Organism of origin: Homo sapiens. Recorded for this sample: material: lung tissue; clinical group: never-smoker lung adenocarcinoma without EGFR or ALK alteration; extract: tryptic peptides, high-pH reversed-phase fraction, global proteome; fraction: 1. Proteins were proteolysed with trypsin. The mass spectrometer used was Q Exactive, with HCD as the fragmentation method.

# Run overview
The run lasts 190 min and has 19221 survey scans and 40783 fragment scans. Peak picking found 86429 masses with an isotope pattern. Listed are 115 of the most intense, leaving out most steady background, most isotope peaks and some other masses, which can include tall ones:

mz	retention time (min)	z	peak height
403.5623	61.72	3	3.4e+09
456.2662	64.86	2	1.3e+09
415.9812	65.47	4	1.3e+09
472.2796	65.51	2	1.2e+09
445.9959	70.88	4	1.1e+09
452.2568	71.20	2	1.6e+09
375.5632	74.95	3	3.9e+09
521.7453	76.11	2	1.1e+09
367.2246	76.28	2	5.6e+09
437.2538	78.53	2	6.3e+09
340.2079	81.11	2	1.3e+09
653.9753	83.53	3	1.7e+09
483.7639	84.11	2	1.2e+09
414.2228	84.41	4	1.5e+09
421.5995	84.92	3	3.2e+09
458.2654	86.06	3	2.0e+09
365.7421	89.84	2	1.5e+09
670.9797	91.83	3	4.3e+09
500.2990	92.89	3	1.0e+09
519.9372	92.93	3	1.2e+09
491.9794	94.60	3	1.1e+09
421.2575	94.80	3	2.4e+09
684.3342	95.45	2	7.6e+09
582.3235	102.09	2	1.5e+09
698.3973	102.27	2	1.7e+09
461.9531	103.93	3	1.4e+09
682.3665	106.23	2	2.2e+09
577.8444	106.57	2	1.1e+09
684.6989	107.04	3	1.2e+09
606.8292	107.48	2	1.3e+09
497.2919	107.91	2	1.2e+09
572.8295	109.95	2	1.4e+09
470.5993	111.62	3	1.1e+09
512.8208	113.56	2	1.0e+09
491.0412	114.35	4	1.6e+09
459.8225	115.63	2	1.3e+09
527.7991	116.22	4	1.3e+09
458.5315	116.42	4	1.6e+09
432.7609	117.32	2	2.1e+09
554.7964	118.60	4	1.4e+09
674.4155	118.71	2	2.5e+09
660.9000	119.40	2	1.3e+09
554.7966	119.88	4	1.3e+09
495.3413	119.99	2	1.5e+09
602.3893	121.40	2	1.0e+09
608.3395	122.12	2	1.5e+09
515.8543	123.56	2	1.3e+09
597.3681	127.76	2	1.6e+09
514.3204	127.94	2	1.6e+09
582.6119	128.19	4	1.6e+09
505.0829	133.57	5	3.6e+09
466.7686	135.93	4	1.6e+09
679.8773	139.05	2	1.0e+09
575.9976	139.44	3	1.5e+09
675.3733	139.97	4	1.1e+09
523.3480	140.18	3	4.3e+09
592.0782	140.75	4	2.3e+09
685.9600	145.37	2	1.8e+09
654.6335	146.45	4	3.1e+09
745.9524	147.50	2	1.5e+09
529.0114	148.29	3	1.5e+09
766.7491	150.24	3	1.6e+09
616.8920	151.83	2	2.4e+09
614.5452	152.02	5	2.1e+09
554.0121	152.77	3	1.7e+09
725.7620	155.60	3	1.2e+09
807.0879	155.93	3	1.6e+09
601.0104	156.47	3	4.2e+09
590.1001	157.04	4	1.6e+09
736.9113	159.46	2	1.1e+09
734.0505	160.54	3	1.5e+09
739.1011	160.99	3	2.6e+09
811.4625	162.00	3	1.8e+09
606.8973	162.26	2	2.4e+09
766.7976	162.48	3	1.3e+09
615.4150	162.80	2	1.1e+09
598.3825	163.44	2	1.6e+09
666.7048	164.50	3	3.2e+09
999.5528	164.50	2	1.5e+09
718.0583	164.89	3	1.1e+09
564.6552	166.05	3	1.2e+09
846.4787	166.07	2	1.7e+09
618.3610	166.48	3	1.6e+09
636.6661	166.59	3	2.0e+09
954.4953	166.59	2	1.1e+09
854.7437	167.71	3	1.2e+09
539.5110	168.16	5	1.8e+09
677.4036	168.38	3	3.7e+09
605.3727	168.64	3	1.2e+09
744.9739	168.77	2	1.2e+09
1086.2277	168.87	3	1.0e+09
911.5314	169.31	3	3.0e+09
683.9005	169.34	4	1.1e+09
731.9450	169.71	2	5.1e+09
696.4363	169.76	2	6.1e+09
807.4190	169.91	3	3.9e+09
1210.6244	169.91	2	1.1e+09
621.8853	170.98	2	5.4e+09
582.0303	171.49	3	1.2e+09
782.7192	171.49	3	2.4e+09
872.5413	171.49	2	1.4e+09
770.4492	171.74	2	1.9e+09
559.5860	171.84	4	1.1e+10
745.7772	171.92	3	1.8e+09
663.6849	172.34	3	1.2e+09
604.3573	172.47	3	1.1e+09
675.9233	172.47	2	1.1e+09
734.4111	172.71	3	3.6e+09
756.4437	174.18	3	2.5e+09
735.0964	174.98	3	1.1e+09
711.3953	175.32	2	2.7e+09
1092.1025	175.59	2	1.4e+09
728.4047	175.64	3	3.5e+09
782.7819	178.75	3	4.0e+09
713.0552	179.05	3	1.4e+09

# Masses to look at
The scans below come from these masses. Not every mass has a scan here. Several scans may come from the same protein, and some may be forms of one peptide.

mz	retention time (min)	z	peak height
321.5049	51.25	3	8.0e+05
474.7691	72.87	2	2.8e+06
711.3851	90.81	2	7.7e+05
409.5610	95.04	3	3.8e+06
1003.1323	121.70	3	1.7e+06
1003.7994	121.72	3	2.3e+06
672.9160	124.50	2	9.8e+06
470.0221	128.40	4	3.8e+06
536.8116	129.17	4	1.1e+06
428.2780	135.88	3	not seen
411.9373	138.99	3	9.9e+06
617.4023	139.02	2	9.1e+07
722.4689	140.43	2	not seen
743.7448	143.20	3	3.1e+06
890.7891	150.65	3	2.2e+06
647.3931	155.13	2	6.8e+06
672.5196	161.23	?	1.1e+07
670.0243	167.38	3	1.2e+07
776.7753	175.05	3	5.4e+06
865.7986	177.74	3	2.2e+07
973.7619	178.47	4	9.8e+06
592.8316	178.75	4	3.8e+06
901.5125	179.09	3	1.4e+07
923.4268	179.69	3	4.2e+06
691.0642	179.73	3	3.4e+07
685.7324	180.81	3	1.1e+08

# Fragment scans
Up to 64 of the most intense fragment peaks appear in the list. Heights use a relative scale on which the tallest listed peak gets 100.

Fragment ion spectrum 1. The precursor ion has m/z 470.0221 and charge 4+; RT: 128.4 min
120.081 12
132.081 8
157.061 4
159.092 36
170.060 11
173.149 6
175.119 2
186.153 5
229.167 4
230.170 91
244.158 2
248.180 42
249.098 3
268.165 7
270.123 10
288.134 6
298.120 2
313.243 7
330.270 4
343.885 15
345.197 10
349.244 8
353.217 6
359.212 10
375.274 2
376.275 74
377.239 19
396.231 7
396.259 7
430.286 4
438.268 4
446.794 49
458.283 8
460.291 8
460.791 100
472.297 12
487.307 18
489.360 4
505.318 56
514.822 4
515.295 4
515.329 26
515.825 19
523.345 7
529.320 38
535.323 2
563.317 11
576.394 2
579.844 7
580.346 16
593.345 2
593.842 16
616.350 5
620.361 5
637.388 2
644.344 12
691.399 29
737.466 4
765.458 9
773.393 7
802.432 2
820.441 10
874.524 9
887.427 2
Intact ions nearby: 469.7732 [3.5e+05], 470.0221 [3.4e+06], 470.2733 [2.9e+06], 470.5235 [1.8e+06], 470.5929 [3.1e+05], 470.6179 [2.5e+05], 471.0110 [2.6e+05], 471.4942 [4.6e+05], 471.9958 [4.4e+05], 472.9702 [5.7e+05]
What it could be:
- [TMT6plex]-FWK[TMT6plex]HEWEK[TMT6plex], probability 99%
Peak assignments:
b3^2+	460.791
intact tag	230.170
y1	376.275
y2	505.318
b4^2+	529.320
immonium W	159.092
y3	691.399
b1	377.239
y2-H2O	487.307
b5^2+	593.842
immonium F	120.081
b2	563.317
y4	820.441
a1	349.244
b5^3+	396.231
b4^3+	353.217
a2	535.323
y4-H2O	802.432
y2-H2O^2+	244.158

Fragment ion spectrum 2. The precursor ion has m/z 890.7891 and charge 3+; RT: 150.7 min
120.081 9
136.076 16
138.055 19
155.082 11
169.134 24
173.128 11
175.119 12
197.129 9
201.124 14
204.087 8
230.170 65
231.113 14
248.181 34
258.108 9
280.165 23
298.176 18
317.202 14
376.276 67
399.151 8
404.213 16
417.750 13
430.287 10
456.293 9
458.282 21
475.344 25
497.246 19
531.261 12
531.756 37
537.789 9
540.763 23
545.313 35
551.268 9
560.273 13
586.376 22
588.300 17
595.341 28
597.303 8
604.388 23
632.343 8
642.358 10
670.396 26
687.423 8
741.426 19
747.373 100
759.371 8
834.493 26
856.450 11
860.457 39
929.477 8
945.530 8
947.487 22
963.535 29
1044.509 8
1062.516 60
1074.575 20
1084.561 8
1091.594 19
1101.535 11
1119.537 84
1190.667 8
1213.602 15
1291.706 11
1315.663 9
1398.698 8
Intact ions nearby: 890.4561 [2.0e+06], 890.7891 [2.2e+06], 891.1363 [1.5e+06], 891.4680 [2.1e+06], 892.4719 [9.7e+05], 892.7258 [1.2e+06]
What it could be:
- [TMT6plex]-SLDSDLSDGPVTVQEFM[Oxidation]EVK[TMT6plex], probability 99%
Peak assignments:
b5	747.373
b9	1119.537
y1	376.276
intact tag	230.170
b8	1062.516
b6	860.457
b3	545.313
y6-CH4SO	963.535
y5-CH4SO	834.493
y2	475.344
int. PV-CO	169.134
int. PVT-H2O	280.165
y3	604.388
y3-H2O	586.376
b7	947.487
y7-CH4SO	1091.594
int. PVT	298.176
int. LS	201.124
b1	317.202
int. LS-CO	173.128
y9-CH4SO	1291.706
b9-H2O	1101.535
int. GP	155.082
b2	430.287
b11	1315.663
int. PV	197.129
int. QE	258.108
immonium F	120.081
b4	632.343
b7-H2O	929.477
b12-H2O	1398.698
y8-CH4SO	1190.667
b8-H2O	1044.509
y4-CH4SO	687.423

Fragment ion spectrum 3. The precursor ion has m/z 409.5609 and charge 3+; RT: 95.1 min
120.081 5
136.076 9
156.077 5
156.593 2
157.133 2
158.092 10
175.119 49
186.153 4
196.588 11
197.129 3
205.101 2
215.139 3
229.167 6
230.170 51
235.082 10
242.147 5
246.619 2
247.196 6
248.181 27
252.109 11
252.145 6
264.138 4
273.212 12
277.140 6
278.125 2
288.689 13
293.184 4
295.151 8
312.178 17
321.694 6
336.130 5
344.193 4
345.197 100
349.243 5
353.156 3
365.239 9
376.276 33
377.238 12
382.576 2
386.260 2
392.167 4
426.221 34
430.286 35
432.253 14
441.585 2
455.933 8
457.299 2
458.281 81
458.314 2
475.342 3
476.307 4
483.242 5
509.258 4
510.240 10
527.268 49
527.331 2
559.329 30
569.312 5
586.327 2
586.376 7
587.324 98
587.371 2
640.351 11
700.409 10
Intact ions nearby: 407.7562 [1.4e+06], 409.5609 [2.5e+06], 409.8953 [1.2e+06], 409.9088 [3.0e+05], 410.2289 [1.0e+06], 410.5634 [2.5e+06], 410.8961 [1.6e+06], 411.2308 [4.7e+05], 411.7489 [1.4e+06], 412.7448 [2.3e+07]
What it could be:
- [TMT6plex]-DLELTNHR, probability 99%
Peak assignments:
b1	345.197
b3	587.324
b2	458.281
intact tag	230.170
y1	175.119
y4	527.268
a2	430.286
y3	426.221
a3	559.329
y2	312.178
y5	640.351
int. NH	252.109
y4-NH3	510.240
y1-NH3	158.092
b4	700.409
y2-NH3	295.151
b3-H2O	569.312
y4-H2O	509.258
y4^2+	264.138
int. LT-H2O	197.129
int. TNH	353.156
int. LT	215.139
y2^2+	156.593
y3-NH3^2+	205.101

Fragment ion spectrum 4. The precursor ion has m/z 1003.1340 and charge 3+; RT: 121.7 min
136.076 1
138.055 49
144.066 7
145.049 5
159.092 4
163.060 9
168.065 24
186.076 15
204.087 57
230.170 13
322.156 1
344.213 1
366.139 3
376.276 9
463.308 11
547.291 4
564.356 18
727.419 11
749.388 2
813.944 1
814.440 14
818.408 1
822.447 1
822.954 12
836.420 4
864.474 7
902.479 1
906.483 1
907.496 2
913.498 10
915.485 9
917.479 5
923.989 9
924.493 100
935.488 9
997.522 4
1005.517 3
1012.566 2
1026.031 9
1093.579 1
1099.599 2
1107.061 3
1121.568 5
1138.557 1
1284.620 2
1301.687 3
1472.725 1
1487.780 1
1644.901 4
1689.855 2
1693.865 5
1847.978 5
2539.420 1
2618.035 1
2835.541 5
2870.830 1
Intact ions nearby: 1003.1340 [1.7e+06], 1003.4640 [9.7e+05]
What it could be:
- [TMT6plex]-N[Glycan:HexNAc2Hex5Fuc1]TTSVWYTSK[TMT6plex], probability 90%
Peak assignments:
Y1^2+	924.493
ox HexNAc	204.087
ox HexNAc fragment	138.055
ox HexNAc-2H2O	168.065
y3	564.356
ox HexNAc-H2O	186.076
intact tag	230.170
Y0^2+	822.954
y4	727.419
y2	463.308
y5	913.498
y1	376.276
Y2^2+	1026.031
ox HexNAc fragment	144.066
Y1	1847.978
Y0	1644.901
Y1+Fuc^2+	997.522
immonium W	159.092
ox HexHexNAc	366.139
y9	1301.687
Y3^2+	1107.061
y7	1099.599
y6	1012.566
immonium Y	136.076
b1	344.213

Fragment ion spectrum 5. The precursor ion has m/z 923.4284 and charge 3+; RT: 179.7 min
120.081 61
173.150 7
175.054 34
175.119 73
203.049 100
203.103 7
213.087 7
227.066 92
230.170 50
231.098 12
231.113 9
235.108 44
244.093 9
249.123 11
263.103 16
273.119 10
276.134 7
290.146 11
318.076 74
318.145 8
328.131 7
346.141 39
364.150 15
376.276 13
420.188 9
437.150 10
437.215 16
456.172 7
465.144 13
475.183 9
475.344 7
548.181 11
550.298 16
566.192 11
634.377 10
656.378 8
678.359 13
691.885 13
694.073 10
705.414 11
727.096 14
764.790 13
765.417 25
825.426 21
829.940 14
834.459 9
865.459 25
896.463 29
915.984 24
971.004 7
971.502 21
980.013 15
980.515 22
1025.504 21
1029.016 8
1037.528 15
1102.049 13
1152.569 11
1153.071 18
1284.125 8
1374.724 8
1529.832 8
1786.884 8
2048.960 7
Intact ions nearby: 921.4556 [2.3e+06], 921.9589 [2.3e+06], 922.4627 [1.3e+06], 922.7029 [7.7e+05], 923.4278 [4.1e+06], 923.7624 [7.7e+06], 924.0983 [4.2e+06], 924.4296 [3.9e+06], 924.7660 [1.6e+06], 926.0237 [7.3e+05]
What it could be:
- [Acetyl]-C[Carbamidomethyl]DFTEDQTAEFK[TMT6plex]EAFQLFDR, probability 99%
Peak assignments:
b1	203.049
b2	318.076
y1	175.119
immonium F	120.081
intact tag	230.170
int. DF-CO	235.108
int. DFT-H2O	346.141
a1	175.054
y7	896.463
y12^2+	865.459
y10^2+	765.417
y13^2+	915.984
y14^2+ isotope	980.515
y6	825.426
y14-NH3^2+	971.502
y8	1025.504
y17^2+ isotope	1153.071
y4	550.298
int. DF	263.103
y3	437.215
y15^2+	1037.528
int. DFT	364.150
y14^2+	980.013
y11^2+	829.940
b3	465.144
y9^2+	691.885
y5	678.359
y16^2+	1102.049
int. TE	231.098
b4-H2O	548.181
y17^2+	1152.569
int. FT	249.123
b4	566.192
int. AEFK[TMT6plex]	705.414
y2	290.146
int. EFK[TMT6plex]	634.377
a3	437.150
y2-NH3	273.119
int. DQ	244.093
int. FT-H2O	231.113
y3-NH3	420.188
y15-NH3^2+	1029.016
y10	1529.832
int. FQ	276.134
int. TE-CO	203.103
int. TE-H2O	213.087
y14-H2O^2+	971.004

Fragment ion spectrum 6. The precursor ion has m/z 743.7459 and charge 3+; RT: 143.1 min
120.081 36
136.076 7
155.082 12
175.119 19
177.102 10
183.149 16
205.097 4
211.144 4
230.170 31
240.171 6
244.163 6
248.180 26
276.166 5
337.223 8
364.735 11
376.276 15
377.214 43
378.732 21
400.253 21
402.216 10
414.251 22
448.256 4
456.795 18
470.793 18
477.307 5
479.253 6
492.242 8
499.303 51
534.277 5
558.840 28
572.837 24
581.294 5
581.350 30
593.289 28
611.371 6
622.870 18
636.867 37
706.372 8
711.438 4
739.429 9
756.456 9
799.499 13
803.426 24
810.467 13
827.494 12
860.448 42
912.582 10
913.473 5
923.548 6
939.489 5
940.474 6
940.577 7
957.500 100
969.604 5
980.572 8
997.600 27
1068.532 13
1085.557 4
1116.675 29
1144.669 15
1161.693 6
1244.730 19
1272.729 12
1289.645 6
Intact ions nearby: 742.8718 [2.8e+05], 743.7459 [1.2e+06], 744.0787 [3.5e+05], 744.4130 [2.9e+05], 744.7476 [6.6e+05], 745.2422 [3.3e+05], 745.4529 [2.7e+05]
What it could be:
- [TMT6plex]-RELQALGFQPGPITDTTR, probability 99%
Peak assignments:
y9	957.500
b7^2+	499.303
y3	377.214
y8	860.448
b9^2+	636.867
immonium F	120.081
intact tag	230.170
a8	1116.675
y5	593.289
b7	997.600
y7	803.426
b8^2+	572.837
b5^2+	414.251
b4^2+	378.732
a9	1244.730
y1	175.119
b6^2+	470.793
int. PI-CO	183.149
b8	1144.669
b5-NH3	810.467
y10-NH3	1068.532
a5	799.499
b9	1272.729
b5	827.494
int. PG	155.082
a6	912.582
y7^2+	402.216
int. GF-CO	177.102
b4	756.456
b4-NH3	739.429
y6	706.372
y4	492.242
b7-NH3	980.572
b6	940.577
y12	1289.645
y9-NH3	940.474
b3-NH3	611.371
b6-NH3	923.548
y9^2+	479.253
y10-H2O^2+	534.277
y17-H2O^2+	913.473
y9-H2O	939.489
a7	969.604
y2	276.166
int. PGPITD	581.294
y10	1085.557
int. GF	205.097
int. PI	211.144

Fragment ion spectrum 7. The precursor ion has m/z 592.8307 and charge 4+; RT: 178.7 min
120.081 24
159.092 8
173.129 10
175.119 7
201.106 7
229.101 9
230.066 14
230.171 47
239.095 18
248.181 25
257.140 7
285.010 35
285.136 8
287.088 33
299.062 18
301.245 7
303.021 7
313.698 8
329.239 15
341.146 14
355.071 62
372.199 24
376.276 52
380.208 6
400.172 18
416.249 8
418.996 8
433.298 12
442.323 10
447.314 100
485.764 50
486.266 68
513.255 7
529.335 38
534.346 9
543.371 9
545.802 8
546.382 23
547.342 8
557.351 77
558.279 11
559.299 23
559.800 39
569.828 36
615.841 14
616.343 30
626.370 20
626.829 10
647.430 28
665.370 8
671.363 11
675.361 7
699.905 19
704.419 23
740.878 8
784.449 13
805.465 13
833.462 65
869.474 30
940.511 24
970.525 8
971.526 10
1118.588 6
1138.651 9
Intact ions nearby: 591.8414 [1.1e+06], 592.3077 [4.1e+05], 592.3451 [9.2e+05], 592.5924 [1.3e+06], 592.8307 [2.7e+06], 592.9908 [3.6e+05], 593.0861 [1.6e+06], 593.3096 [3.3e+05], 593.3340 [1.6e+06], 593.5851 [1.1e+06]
What it could be: not identified

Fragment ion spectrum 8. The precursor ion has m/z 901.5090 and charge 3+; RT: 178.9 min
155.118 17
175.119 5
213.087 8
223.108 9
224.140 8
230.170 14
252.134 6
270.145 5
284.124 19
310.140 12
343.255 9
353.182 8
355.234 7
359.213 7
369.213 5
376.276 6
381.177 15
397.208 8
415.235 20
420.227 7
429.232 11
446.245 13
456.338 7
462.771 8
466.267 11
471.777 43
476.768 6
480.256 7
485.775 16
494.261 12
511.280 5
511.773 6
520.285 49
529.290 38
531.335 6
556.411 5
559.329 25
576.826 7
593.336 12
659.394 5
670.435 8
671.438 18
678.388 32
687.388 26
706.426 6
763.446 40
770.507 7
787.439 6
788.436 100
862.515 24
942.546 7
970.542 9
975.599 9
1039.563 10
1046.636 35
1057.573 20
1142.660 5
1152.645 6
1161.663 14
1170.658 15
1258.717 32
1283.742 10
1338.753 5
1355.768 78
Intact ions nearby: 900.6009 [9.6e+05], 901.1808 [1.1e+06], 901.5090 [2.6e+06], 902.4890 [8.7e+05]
What it could be:
- [TMT6plex]-ESLQM[Oxidation]SLSLLPPDALVGLITFGR, probability 99%
Peak assignments:
y13	1355.768
y7	763.446
y10	1046.636
y12	1258.717
y13^2+	678.388
b4	687.388
b3	559.329
y8	862.515
b8-CH4SO	1057.573
int. PDA	284.124
b9-CH4SO	1170.658
int. PPDA	381.177
intact tag	230.170
y11	1161.663
b2	446.245
int. PPDAL	494.261
y5	593.336
int. PPD	310.140
b10-CH4SO	1283.742
y9	975.599
b7-CH4SO	970.542
int. PDAL	397.208
b1	359.213
y4	480.256
a3	531.335
y6	706.426
y1	175.119
a4	659.394
y13-NH3	1338.753

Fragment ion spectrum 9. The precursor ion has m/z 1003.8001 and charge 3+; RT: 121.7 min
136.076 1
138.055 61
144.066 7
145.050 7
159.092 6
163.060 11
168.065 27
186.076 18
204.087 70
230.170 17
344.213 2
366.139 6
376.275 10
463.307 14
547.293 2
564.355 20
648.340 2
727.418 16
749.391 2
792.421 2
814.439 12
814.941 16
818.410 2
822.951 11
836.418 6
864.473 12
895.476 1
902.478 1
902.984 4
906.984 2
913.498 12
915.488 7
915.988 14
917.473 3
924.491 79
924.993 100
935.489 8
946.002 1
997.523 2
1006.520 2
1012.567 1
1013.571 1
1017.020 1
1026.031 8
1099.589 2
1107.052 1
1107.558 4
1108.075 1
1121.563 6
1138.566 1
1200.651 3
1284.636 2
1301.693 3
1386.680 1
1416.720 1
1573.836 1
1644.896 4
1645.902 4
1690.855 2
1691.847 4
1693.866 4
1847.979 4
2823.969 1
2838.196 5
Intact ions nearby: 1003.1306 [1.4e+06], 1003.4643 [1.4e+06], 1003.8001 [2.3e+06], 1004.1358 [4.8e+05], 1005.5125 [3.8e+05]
What it could be:
- [TMT6plex]-N[Glycan:HexNAc2Hex5Fuc1]TTSVWYTSK[TMT6plex] via the M+2 peak, probability 90%
Peak assignments:
Y1^2+ isotope	924.993
Y1^2+	924.491
ox HexNAc	204.087
ox HexNAc fragment	138.055
ox HexNAc-2H2O	168.065
y3	564.355
ox HexNAc-H2O	186.076
intact tag	230.170
y4	727.418
y2	463.307
y5	913.498
Y0^2+	822.951
y1	376.275
Y2^2+	1026.031
ox HexNAc fragment	144.066
ox HexHexNAc	366.139
immonium W	159.092
Y0 isotope	1645.902
Y1	1847.979
Y3^2+ isotope	1107.558
Y0	1644.896
y9	1301.693
y8	1200.651
Y1+Fuc^2+	997.523
y7	1099.589
b1	344.213
Y3^2+	1107.052
y6 isotope	1013.571
y6	1012.567
immonium Y	136.076

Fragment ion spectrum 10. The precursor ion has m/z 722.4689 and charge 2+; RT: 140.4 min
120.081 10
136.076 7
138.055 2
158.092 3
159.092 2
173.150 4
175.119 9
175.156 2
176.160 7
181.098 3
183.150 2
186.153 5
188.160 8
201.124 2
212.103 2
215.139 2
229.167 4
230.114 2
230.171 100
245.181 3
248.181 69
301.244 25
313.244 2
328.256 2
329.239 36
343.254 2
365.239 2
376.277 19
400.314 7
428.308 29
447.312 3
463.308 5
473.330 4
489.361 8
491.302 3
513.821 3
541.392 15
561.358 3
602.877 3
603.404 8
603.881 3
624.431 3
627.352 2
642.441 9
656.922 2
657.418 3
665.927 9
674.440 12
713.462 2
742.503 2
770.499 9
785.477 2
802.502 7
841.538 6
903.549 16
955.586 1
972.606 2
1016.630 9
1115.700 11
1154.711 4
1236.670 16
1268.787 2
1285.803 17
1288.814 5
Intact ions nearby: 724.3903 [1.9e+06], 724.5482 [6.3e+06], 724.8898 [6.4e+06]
What it could be:
- [TMT6plex]-VVLTQANK[TMT6plex]L, probability 99%
Peak assignments:
intact tag	230.171
b1	329.239
b2	428.308
a1	301.244
y6	903.549
b3	541.392
y4	674.440
y8	1115.700
b5	770.499
y7	1016.630
b4	642.441
y3	603.404
y2	489.361
y5	802.502
a2	400.314
b6	841.538
y4-NH3	657.418
b4-H2O	624.431
b8^2+	656.922
precursor-H2O^2+	713.462
y5-NH3	785.477
a5	742.503
b7	955.586

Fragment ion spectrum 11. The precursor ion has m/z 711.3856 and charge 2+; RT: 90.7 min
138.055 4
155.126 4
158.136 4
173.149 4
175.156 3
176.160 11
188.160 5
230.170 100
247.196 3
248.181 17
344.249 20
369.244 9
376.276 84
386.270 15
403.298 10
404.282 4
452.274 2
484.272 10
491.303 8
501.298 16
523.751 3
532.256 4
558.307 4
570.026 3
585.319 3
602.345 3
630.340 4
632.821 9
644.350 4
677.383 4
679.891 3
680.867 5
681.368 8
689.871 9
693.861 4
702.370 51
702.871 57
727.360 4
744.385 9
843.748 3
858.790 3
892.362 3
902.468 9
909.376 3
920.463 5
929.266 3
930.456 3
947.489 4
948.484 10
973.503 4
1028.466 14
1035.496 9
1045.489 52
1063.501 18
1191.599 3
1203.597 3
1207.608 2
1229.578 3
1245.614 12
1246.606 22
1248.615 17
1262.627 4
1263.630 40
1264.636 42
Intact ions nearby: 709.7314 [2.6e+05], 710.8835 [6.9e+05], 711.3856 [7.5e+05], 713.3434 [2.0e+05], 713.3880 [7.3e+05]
What it could be:
- [TMT6plex]-RDENWDK[TMT6plex] via the M+1 peak, probability 99%
Peak assignments:
intact tag	230.170
y1	376.276
precursor-NH3^2+ isotope	702.871
b6	1045.489
precursor-NH3^2+	702.370
b2	501.298
b1	386.270
b6-NH3	1028.466
b2-NH3	484.272
y6	1035.496
y5-H2O	902.468
b4	744.385
y2	491.303
y5	920.463
b3	630.340
b4-NH3	727.360
y3	677.383
b5	930.456
a3	602.345

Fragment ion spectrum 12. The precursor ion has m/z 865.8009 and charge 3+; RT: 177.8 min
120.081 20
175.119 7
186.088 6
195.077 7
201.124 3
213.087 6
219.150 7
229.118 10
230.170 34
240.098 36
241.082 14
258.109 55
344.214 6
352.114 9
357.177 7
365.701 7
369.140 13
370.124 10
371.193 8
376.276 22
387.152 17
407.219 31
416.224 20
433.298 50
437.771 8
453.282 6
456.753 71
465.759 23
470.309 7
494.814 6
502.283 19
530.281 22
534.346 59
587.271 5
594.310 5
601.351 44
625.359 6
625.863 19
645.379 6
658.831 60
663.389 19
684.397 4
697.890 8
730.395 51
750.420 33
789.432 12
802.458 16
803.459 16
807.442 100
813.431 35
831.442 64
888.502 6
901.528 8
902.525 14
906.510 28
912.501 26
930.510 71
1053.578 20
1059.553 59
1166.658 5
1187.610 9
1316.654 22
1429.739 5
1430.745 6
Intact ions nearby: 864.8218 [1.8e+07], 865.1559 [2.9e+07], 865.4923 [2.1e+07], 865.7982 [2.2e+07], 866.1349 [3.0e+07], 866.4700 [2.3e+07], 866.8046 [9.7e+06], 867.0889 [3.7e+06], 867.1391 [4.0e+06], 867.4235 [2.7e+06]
What it could be:
- [TMT6plex]-NSAVETVEQELLFVGSETGK[TMT6plex], probability 99%
Peak assignments:
y6	807.442
b7	930.510
b6	831.442
y3	534.346
b8	1059.553
int. EQ	258.109
b5	730.395
y2	433.298
b4	601.351
int. EQ-H2O	240.098
b6-H2O	813.431
intact tag	230.170
y5	750.420
y7	906.510
b7-H2O	912.501
y1	376.276
b10	1316.654
immonium F	120.081
y8	1053.578
b3	502.283
y4	663.389
int. EQE	387.152
int. EQE-H2O	369.140
y6-H2O	789.432
int. VE	229.118
b9	1187.610
int. QEL	371.193
int. VEQ	357.177
y4-H2O	645.379
y7-H2O	888.502
b1	344.214
b11 isotope	1430.745
y9	1166.658
b11	1429.739
int. TV	201.124

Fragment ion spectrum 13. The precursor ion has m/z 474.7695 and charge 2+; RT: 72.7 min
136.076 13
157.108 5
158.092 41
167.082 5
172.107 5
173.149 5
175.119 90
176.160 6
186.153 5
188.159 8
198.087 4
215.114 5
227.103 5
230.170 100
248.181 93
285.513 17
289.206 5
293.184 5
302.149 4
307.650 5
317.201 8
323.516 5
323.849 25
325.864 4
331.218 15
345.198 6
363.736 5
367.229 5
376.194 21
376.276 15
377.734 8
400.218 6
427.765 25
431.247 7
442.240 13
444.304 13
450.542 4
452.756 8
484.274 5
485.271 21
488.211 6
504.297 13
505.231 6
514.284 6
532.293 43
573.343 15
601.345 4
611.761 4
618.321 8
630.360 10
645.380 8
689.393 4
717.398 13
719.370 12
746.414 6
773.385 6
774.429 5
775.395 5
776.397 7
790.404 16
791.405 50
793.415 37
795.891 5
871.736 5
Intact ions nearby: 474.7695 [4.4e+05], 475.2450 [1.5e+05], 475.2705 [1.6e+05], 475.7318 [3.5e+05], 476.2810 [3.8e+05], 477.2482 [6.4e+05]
What it could be:
- [TMT6plex]-TIEGSGR, probability 99%
Peak assignments:
intact tag	230.170
y1	175.119
y1-NH3	158.092
y4	376.194
b1	331.218
b3	573.343
b2	444.304
b5	717.398
b4	630.360
y6	618.321
y5	505.231
y5-NH3	488.211
b6	774.429
y2-NH3	215.114
y1-H2O	157.108
y3-NH3	302.149

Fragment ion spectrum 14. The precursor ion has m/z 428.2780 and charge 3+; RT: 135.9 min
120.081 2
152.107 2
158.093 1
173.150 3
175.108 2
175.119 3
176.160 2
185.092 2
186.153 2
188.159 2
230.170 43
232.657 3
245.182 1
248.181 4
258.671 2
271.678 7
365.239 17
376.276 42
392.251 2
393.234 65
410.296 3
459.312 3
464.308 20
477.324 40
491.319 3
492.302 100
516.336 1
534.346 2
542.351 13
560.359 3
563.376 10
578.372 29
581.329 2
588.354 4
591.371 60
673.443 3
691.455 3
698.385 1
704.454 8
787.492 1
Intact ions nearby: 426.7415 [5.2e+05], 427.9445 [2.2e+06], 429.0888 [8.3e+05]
What it could be:
- [TMT6plex]-YVVLTTK[TMT6plex] via the M+1 peak, probability 99%
Peak assignments:
b2	492.302
b1	393.234
b3	591.371
intact tag	230.170
y1	376.276
y2	477.324
y3	578.372
a2	464.308
a1	365.239
a3	563.376
b4	704.454
y2-H2O	459.312
y4	691.455
y4-H2O	673.443
y3-H2O	560.359
b5-H2O	787.492

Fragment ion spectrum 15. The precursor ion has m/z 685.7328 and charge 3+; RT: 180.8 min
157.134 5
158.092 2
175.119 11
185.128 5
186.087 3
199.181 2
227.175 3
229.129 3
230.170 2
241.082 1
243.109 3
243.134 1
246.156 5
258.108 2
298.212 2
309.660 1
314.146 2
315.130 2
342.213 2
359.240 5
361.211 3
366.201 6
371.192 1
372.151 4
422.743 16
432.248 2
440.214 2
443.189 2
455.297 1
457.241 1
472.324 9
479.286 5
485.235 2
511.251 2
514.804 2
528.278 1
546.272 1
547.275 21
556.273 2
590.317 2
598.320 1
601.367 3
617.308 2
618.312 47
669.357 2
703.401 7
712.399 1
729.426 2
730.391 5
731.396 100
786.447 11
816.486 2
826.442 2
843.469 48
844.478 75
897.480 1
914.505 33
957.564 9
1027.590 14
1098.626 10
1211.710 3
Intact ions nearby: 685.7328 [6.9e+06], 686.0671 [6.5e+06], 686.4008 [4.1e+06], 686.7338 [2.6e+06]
What it could be:
- [TMT6plex]-MADAIILAIAGGQELLAR, probability 99%
Peak assignments:
b5	731.396
b6	844.478
y8	843.469
b4	618.312
y9	914.505
b3	547.275
y10	1027.590
y1	175.119
y7	786.447
y11	1098.626
b7	957.564
y4	472.324
a5	703.401
y2	246.156
int. AI-CO	157.134
int. AI	185.128
y3	359.240
int. GGQE	372.151
y12	1211.710
int. II	227.175
y5	601.367
int. GGQ	243.109
int. GQ	186.087
b1	361.211
y2-NH3	229.129
intact tag	230.170
a6	816.486
y6	729.426
int. II-CO	199.181
int. QE	258.108
int. GQE	315.130
y1-NH3	158.092
b2	432.248
y3-NH3	342.213
int. AII	298.212
y8-NH3	826.442
int. AGGQ	314.146
a4	590.317
y9-NH3	897.480
int. QEL	371.192
int. EL	243.134
y6-NH3	712.399
y4-NH3	455.297

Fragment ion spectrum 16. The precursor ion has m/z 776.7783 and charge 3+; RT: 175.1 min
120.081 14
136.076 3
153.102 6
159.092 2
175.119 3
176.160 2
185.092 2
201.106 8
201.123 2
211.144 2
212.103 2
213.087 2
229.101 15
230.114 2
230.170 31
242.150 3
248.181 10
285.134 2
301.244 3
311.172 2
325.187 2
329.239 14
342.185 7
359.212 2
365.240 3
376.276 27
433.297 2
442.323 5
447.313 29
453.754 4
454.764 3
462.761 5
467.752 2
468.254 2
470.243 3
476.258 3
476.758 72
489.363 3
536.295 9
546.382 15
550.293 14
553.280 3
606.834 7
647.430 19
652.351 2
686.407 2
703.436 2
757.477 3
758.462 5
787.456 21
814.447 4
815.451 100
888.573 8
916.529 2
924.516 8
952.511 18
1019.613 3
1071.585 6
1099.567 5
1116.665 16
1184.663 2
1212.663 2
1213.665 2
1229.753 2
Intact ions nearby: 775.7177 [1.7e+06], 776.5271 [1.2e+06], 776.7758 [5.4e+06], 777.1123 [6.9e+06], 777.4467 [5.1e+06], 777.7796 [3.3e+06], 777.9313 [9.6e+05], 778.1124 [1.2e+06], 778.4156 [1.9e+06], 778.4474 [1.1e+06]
What it could be:
- [TMT6plex]-VLD[Dehydrated]FEHFLPMLQTVAK[TMT6plex], probability 85%
Peak assignments:
b5	815.451
b6^2+	476.758
intact tag	230.170
y2	447.313
y1	376.276
a5	787.456
y4	647.430
b6	952.511
y8	1116.665
y3	546.382
int. PM	229.101
immonium F	120.081
b1	329.239
b7^2+	550.293
int. PM-CO	201.106
a6	924.516
y6	888.573
int. LPM	342.185
b8^2+	606.834
y5-NH3	758.462
b2	442.323
int. PMLQ	470.243
a1	301.244
int. LQ	242.150
y5-H2O	757.477
y7	1019.613
b8 isotope	1213.665
int. LP	211.144
int. QT	230.114
b4	686.407
b8	1212.663
int. QT-H2O	212.103
b6-H2O^2+ isotope	468.254
a8	1184.663
y9	1229.753
b6-H2O^2+	467.752
int. HF	285.134
int. TV	201.123

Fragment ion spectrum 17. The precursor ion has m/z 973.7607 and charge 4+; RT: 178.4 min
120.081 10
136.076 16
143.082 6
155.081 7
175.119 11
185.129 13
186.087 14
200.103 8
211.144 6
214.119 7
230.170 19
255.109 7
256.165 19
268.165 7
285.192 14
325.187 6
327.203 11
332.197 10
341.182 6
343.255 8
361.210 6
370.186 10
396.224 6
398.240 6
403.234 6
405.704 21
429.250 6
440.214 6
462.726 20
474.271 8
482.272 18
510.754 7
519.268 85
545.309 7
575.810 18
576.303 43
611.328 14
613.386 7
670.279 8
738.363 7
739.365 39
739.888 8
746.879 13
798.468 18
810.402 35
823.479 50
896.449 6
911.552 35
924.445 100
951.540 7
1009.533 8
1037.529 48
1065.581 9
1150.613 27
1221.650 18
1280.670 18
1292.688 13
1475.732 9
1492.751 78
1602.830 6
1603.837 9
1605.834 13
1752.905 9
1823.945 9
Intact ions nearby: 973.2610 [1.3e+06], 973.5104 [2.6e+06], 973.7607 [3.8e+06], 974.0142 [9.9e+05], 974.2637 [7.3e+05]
What it could be:
- [TMT6plex]-MSQYANLLAAQGSIAAALAFLPDNTNQPNIM[Oxidation]QLR via the M+1 peak, probability 75%
- [TMT6plex]-MSQYANLLAAQGSIAAALAFLPDNTNQP[Oxidation]NIMQLR via the M+1 peak, probability 5%
- [TMT6plex]-MSQYANLLAAQGSIAAALAFLP[Oxidation]DNTNQPNIMQLR via the M+1 peak, probability 5%
Peak assignments (top candidate):
b6	924.445
y13-CH4SO	1492.751
y7-CH4SO	823.479
b7	1037.529
b3	576.303
b4	739.365
b5	810.402
b8	1150.613
int. LAA	256.165
intact tag	230.170
b9	1221.650
y11-CH4SO	1280.670
immonium Y	136.076
b10	1292.688
y14-CH4SO	1605.834
int. IAAA	327.203
y1	175.119
int. LAF	332.197
immonium F	120.081
y9-CH4SO	1065.581
y15-CH4SO	1752.905
y16-CH4SO	1823.945
int. PDNTNQ	670.279
a7	1009.533
int. AAA	214.119
y8-CH4SO	951.540
b1	361.210
int. LPDN	440.214
int. ALAF	403.234
a6	896.449
int. AFLP	429.250
int. PNI	325.187

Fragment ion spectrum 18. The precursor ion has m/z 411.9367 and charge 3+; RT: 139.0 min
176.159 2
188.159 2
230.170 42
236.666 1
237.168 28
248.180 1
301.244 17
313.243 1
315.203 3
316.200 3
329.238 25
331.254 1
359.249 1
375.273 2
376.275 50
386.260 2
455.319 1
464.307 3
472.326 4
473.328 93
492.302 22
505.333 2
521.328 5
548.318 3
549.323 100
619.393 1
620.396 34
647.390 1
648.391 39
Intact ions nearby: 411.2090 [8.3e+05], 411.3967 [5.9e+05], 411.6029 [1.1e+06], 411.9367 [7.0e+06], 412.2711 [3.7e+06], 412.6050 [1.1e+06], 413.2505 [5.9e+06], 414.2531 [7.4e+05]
What it could be:
- [TMT6plex]-VYGVIPK[TMT6plex], probability 99%
Peak assignments:
b3	549.323
y2	473.328
y1	376.275
intact tag	230.170
b4	648.391
a4	620.396
y2^2+	237.168
b1	329.238
b2	492.302
a1	301.244
a3	521.328
a2	464.307
y2-H2O	455.319
y1-NH3	359.249

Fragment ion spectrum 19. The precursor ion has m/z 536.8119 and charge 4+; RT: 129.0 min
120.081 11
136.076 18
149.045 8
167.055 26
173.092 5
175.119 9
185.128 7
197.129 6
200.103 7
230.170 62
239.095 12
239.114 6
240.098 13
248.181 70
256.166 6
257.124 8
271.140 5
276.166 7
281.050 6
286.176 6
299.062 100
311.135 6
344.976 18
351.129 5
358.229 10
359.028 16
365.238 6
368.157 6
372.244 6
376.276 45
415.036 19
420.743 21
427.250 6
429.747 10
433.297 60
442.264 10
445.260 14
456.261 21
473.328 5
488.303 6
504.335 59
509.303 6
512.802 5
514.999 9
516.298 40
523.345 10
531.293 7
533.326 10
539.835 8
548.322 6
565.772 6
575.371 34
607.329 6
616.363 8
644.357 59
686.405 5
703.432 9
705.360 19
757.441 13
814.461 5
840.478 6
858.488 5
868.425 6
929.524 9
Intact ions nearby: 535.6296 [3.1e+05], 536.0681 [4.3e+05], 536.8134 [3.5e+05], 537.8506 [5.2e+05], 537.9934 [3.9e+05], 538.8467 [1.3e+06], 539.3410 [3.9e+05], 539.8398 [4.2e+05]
What it could be:
- [TMT6plex]-QSAQLTALAAQQQAAGK[TMT6plex] via the M+1 peak, probability 98%
Peak assignments:
intact tag	230.170
y2	433.297
b4	644.357
y3	504.335
y1	376.276
b3	516.298
y4	575.371
b2	445.260
b5	757.441
b1	358.229
b7	929.524
y5	703.432
a4	616.363
int. AAG	200.103
a3	488.303
b6-H2O	840.478
b2-H2O	427.250
int. LTA	286.176
int. ALA	256.166
b6	858.488
int. AAQ	271.140
y5-NH3	686.405

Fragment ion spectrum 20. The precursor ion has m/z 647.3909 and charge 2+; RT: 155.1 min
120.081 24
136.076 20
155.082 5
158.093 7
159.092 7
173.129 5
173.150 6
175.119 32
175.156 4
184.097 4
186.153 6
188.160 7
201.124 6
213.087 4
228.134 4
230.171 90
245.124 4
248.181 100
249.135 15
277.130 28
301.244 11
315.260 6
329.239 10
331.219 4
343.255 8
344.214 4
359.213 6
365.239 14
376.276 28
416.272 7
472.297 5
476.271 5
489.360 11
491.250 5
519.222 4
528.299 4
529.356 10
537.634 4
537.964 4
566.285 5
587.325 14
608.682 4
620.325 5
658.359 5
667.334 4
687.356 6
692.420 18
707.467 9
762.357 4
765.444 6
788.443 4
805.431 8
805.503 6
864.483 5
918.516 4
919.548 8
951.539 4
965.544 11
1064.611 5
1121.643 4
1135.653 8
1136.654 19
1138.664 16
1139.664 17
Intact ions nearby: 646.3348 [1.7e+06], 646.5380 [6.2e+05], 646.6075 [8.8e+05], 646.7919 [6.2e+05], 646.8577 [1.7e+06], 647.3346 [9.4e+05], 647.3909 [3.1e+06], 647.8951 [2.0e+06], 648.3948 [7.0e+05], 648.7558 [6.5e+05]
What it could be:
- [TMT6plex]-VSLYLNLSR, probability 99%
Peak assignments:
intact tag	230.171
y1	175.119
immonium Y	136.076
b4	692.420
a1	301.244
y8	965.544
b3	529.356
b1	329.239
b6	919.548
b2	416.272
y1-NH3	158.093
b5	805.503
y2-NH3	245.124

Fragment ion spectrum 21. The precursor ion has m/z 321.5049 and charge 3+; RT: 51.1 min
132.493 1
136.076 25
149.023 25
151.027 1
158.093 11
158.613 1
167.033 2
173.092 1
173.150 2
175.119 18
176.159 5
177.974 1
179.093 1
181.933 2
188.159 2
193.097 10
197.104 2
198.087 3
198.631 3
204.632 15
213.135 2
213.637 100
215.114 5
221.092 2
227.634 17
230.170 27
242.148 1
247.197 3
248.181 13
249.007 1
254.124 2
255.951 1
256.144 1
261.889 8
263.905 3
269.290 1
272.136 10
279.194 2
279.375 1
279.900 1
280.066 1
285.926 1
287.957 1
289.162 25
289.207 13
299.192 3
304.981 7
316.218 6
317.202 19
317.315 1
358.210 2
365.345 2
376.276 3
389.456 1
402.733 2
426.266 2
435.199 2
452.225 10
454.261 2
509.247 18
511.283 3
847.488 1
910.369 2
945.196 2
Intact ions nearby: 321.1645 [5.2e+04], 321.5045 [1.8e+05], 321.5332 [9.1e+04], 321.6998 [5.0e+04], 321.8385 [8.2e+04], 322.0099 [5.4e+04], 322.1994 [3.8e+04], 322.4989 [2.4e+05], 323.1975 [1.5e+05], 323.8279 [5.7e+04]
What it could be:
- [TMT6plex]-SHGYGGR, probability 95%
Peak assignments:
intact tag	230.170
immonium Y	136.076
y3	289.162
b1	317.202
y5	509.247
y1	175.119
b2^2+	227.634
a1	289.207
y1-NH3	158.093
y4	452.225
y3-NH3	272.136
y2-NH3	215.114
b3	511.283
b2	454.261
a2	426.266
y4-NH3	435.199
b3^2+	256.144

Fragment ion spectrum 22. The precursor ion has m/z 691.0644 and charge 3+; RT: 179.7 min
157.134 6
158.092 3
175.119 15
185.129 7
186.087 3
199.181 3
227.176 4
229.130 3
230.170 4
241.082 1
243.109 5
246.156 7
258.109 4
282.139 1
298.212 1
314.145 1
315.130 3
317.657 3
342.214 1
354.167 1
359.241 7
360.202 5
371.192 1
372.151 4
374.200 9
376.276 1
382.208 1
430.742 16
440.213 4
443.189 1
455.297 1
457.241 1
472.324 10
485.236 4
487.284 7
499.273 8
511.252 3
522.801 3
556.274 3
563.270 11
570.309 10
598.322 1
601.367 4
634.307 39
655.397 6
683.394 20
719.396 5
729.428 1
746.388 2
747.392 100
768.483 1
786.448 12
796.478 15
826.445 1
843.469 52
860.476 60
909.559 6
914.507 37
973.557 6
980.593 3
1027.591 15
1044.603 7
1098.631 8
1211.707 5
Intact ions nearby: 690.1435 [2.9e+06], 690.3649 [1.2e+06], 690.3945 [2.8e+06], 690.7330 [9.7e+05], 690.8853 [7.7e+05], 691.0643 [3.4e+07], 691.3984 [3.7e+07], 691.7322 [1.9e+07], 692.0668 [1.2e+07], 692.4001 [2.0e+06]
Against scan 15, the neutral mass is about 15.99 Da heavier. The peaks in common include that scan's y5, y6, y7, y8, y9, y10, y11 and y12. Moved by the same mass: scan 15's b3 to 563.270, b4 to 634.307, b5 to 747.392, b6 to 860.476, b7 to 973.557.
What it could be:
- [TMT6plex]-M[Oxidation]ADAIILAIAGGQELLAR, probability 99%
Peak assignments:
b5	747.392
b6	860.476
y8	843.469
b4	634.307
y9	914.507
b5-CH4SO	683.394
y1	175.119
b6-CH4SO	796.478
y10	1027.591
y7	786.448
b3	563.270
y4	472.324
b4-CH4SO	570.309
y11	1098.631
b3-CH4SO	499.273
b8	1044.603
int. AI	185.129
y2	246.156
y3	359.241
b7	973.557
b7-CH4SO	909.559
int. AI-CO	157.134
a5	719.396
int. GGQ	243.109
y12	1211.707
intact tag	230.170
int. II	227.176
int. QE	258.109
int. GGQE	372.151
y5	601.367
int. GQE	315.130
y1-NH3	158.092
b8-CH4SO	980.593
int. GQ	186.087
y2-NH3	229.130
int. II-CO	199.181
int. AGGQ	314.145
y6	729.428
y8-NH3	826.445
int. QEL	371.192
int. AII	298.212
y3-NH3	342.214
y4-NH3	455.297

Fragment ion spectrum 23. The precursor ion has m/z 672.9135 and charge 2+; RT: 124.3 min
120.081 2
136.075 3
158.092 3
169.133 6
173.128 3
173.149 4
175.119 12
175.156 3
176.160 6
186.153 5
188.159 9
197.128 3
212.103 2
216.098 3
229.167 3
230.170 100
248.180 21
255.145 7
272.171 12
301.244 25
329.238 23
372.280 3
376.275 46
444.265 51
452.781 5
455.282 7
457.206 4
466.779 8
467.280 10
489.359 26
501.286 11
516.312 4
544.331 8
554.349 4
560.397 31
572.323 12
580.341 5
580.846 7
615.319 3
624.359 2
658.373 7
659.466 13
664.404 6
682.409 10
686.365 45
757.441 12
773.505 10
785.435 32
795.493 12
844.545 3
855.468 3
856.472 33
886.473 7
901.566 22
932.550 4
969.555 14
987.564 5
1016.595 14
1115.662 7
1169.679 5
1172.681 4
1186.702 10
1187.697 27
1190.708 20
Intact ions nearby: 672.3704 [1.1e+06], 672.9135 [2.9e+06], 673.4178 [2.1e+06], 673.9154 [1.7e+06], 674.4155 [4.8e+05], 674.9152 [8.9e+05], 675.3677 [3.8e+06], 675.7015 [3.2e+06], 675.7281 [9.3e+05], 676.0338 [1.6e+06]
What it could be:
- [TMT6plex]-VDGANVALK[TMT6plex], probability 99%
Peak assignments:
intact tag	230.170
b2	444.265
y1	376.275
b5	686.365
b7	856.472
b6	785.435
y3	560.397
y2	489.359
a1	301.244
b1	329.238
y7	901.566
b8	969.555
y8	1016.595
y4	659.466
a6	757.441
b4	572.323
b3	501.286
y5	773.505
a4	544.331
a5	658.373
precursor-NH3^2+	664.404
y6	844.545

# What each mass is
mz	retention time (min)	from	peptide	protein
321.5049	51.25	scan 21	[TMT6plex]-SHGYGGR	HCLS1
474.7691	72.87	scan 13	[TMT6plex]-TIEGSGR	HCLS1
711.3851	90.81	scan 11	[TMT6plex]-RDENWDK[TMT6plex] via the M+1 peak	SYAP1
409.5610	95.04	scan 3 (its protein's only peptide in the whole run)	[TMT6plex]-DLELTNHR	CDR2L (rests on one peptide)
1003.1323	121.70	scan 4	[TMT6plex]-N[Glycan:HexNAc2Hex5Fuc1]TTSVWYTSK[TMT6plex]	FUCA1
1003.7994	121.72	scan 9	[TMT6plex]-N[Glycan:HexNAc2Hex5Fuc1]TTSVWYTSK[TMT6plex] via the M+2 peak	FUCA1
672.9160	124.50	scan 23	[TMT6plex]-VDGANVALK[TMT6plex]	SEC31A
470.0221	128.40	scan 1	[TMT6plex]-FWK[TMT6plex]HEWEK[TMT6plex]	RNASET2
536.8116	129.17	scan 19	[TMT6plex]-QSAQLTALAAQQQAAGK[TMT6plex] via the M+1 peak	SYAP1
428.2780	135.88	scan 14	[TMT6plex]-YVVLTTK[TMT6plex] via the M+1 peak	FUCA1
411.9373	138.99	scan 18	[TMT6plex]-VYGVIPK[TMT6plex]	RNASET2
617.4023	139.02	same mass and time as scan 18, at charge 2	[TMT6plex]-VYGVIPK[TMT6plex]	RNASET2
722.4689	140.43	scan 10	[TMT6plex]-VVLTQANK[TMT6plex]L	SEC31A
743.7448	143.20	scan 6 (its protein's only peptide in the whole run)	[TMT6plex]-RELQALGFQPGPITDTTR	LEMD2 (rests on one peptide)
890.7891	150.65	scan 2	[TMT6plex]-SLDSDLSDGPVTVQEFM[Oxidation]EVK[TMT6plex]	GIT2
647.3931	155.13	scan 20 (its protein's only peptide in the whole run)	[TMT6plex]-VSLYLNLSR	TANC1 (rests on one peptide)
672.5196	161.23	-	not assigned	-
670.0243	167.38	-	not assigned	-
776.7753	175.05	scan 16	[TMT6plex]-VLD[Dehydrated]FEHFLPMLQTVAK[TMT6plex]	MYL6
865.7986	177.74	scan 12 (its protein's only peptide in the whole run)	[TMT6plex]-NSAVETVEQELLFVGSETGK[TMT6plex]	DDX52 (rests on one peptide)
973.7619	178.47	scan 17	[TMT6plex]-MSQYANLLAAQGSIAAALAFLPDNTNQPNIM[Oxidation]QLR via the M+1 peak (site uncertain)	SEC31A
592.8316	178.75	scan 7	not assigned	-
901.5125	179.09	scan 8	[TMT6plex]-ESLQM[Oxidation]SLSLLPPDALVGLITFGR	SEC23B
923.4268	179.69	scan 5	[Acetyl]-C[Carbamidomethyl]DFTEDQTAEFK[TMT6plex]EAFQLFDR	MYL6
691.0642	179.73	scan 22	[TMT6plex]-M[Oxidation]ADAIILAIAGGQELLAR	SEC31A
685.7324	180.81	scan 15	[TMT6plex]-MADAIILAIAGGQELLAR	SEC31A

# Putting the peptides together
- Scans 1 and 18: 2 peptides of Ribonuclease T2 (RNASET2, O00584). These scans cover residues 110-117 and 175-181 of its 256 residues.
- Scans 4, 9 and 14: 2 peptides of Tissue alpha-L-fucosidase (FUCA1, P04066). These scans cover residues 131-137 and 382-391 of its 466 residues.
- Scans 5 and 16: 2 peptides of Myosin light polypeptide 6 (MYL6, P60660). These scans cover residues 2-21 and 64-79 of its 151 residues.
- Scans 10, 15, 17, 22 and 23: 4 peptides of Protein transport protein Sec31A (SEC31A, O94979). These scans cover residues 511-519, 595-612, 750-783 and 1210-1218 of its 1220 residues.
- Scans 11 and 19: 2 peptides of Synapse-associated protein 1 (SYAP1, Q96A49). These scans cover residues 211-227 and 336-342 of its 352 residues.
- Scans 13 and 21: 2 peptides of Hematopoietic lineage cell-specific protein (HCLS1, P14317). These scans cover residues 42-48 and 80-86 of its 486 residues.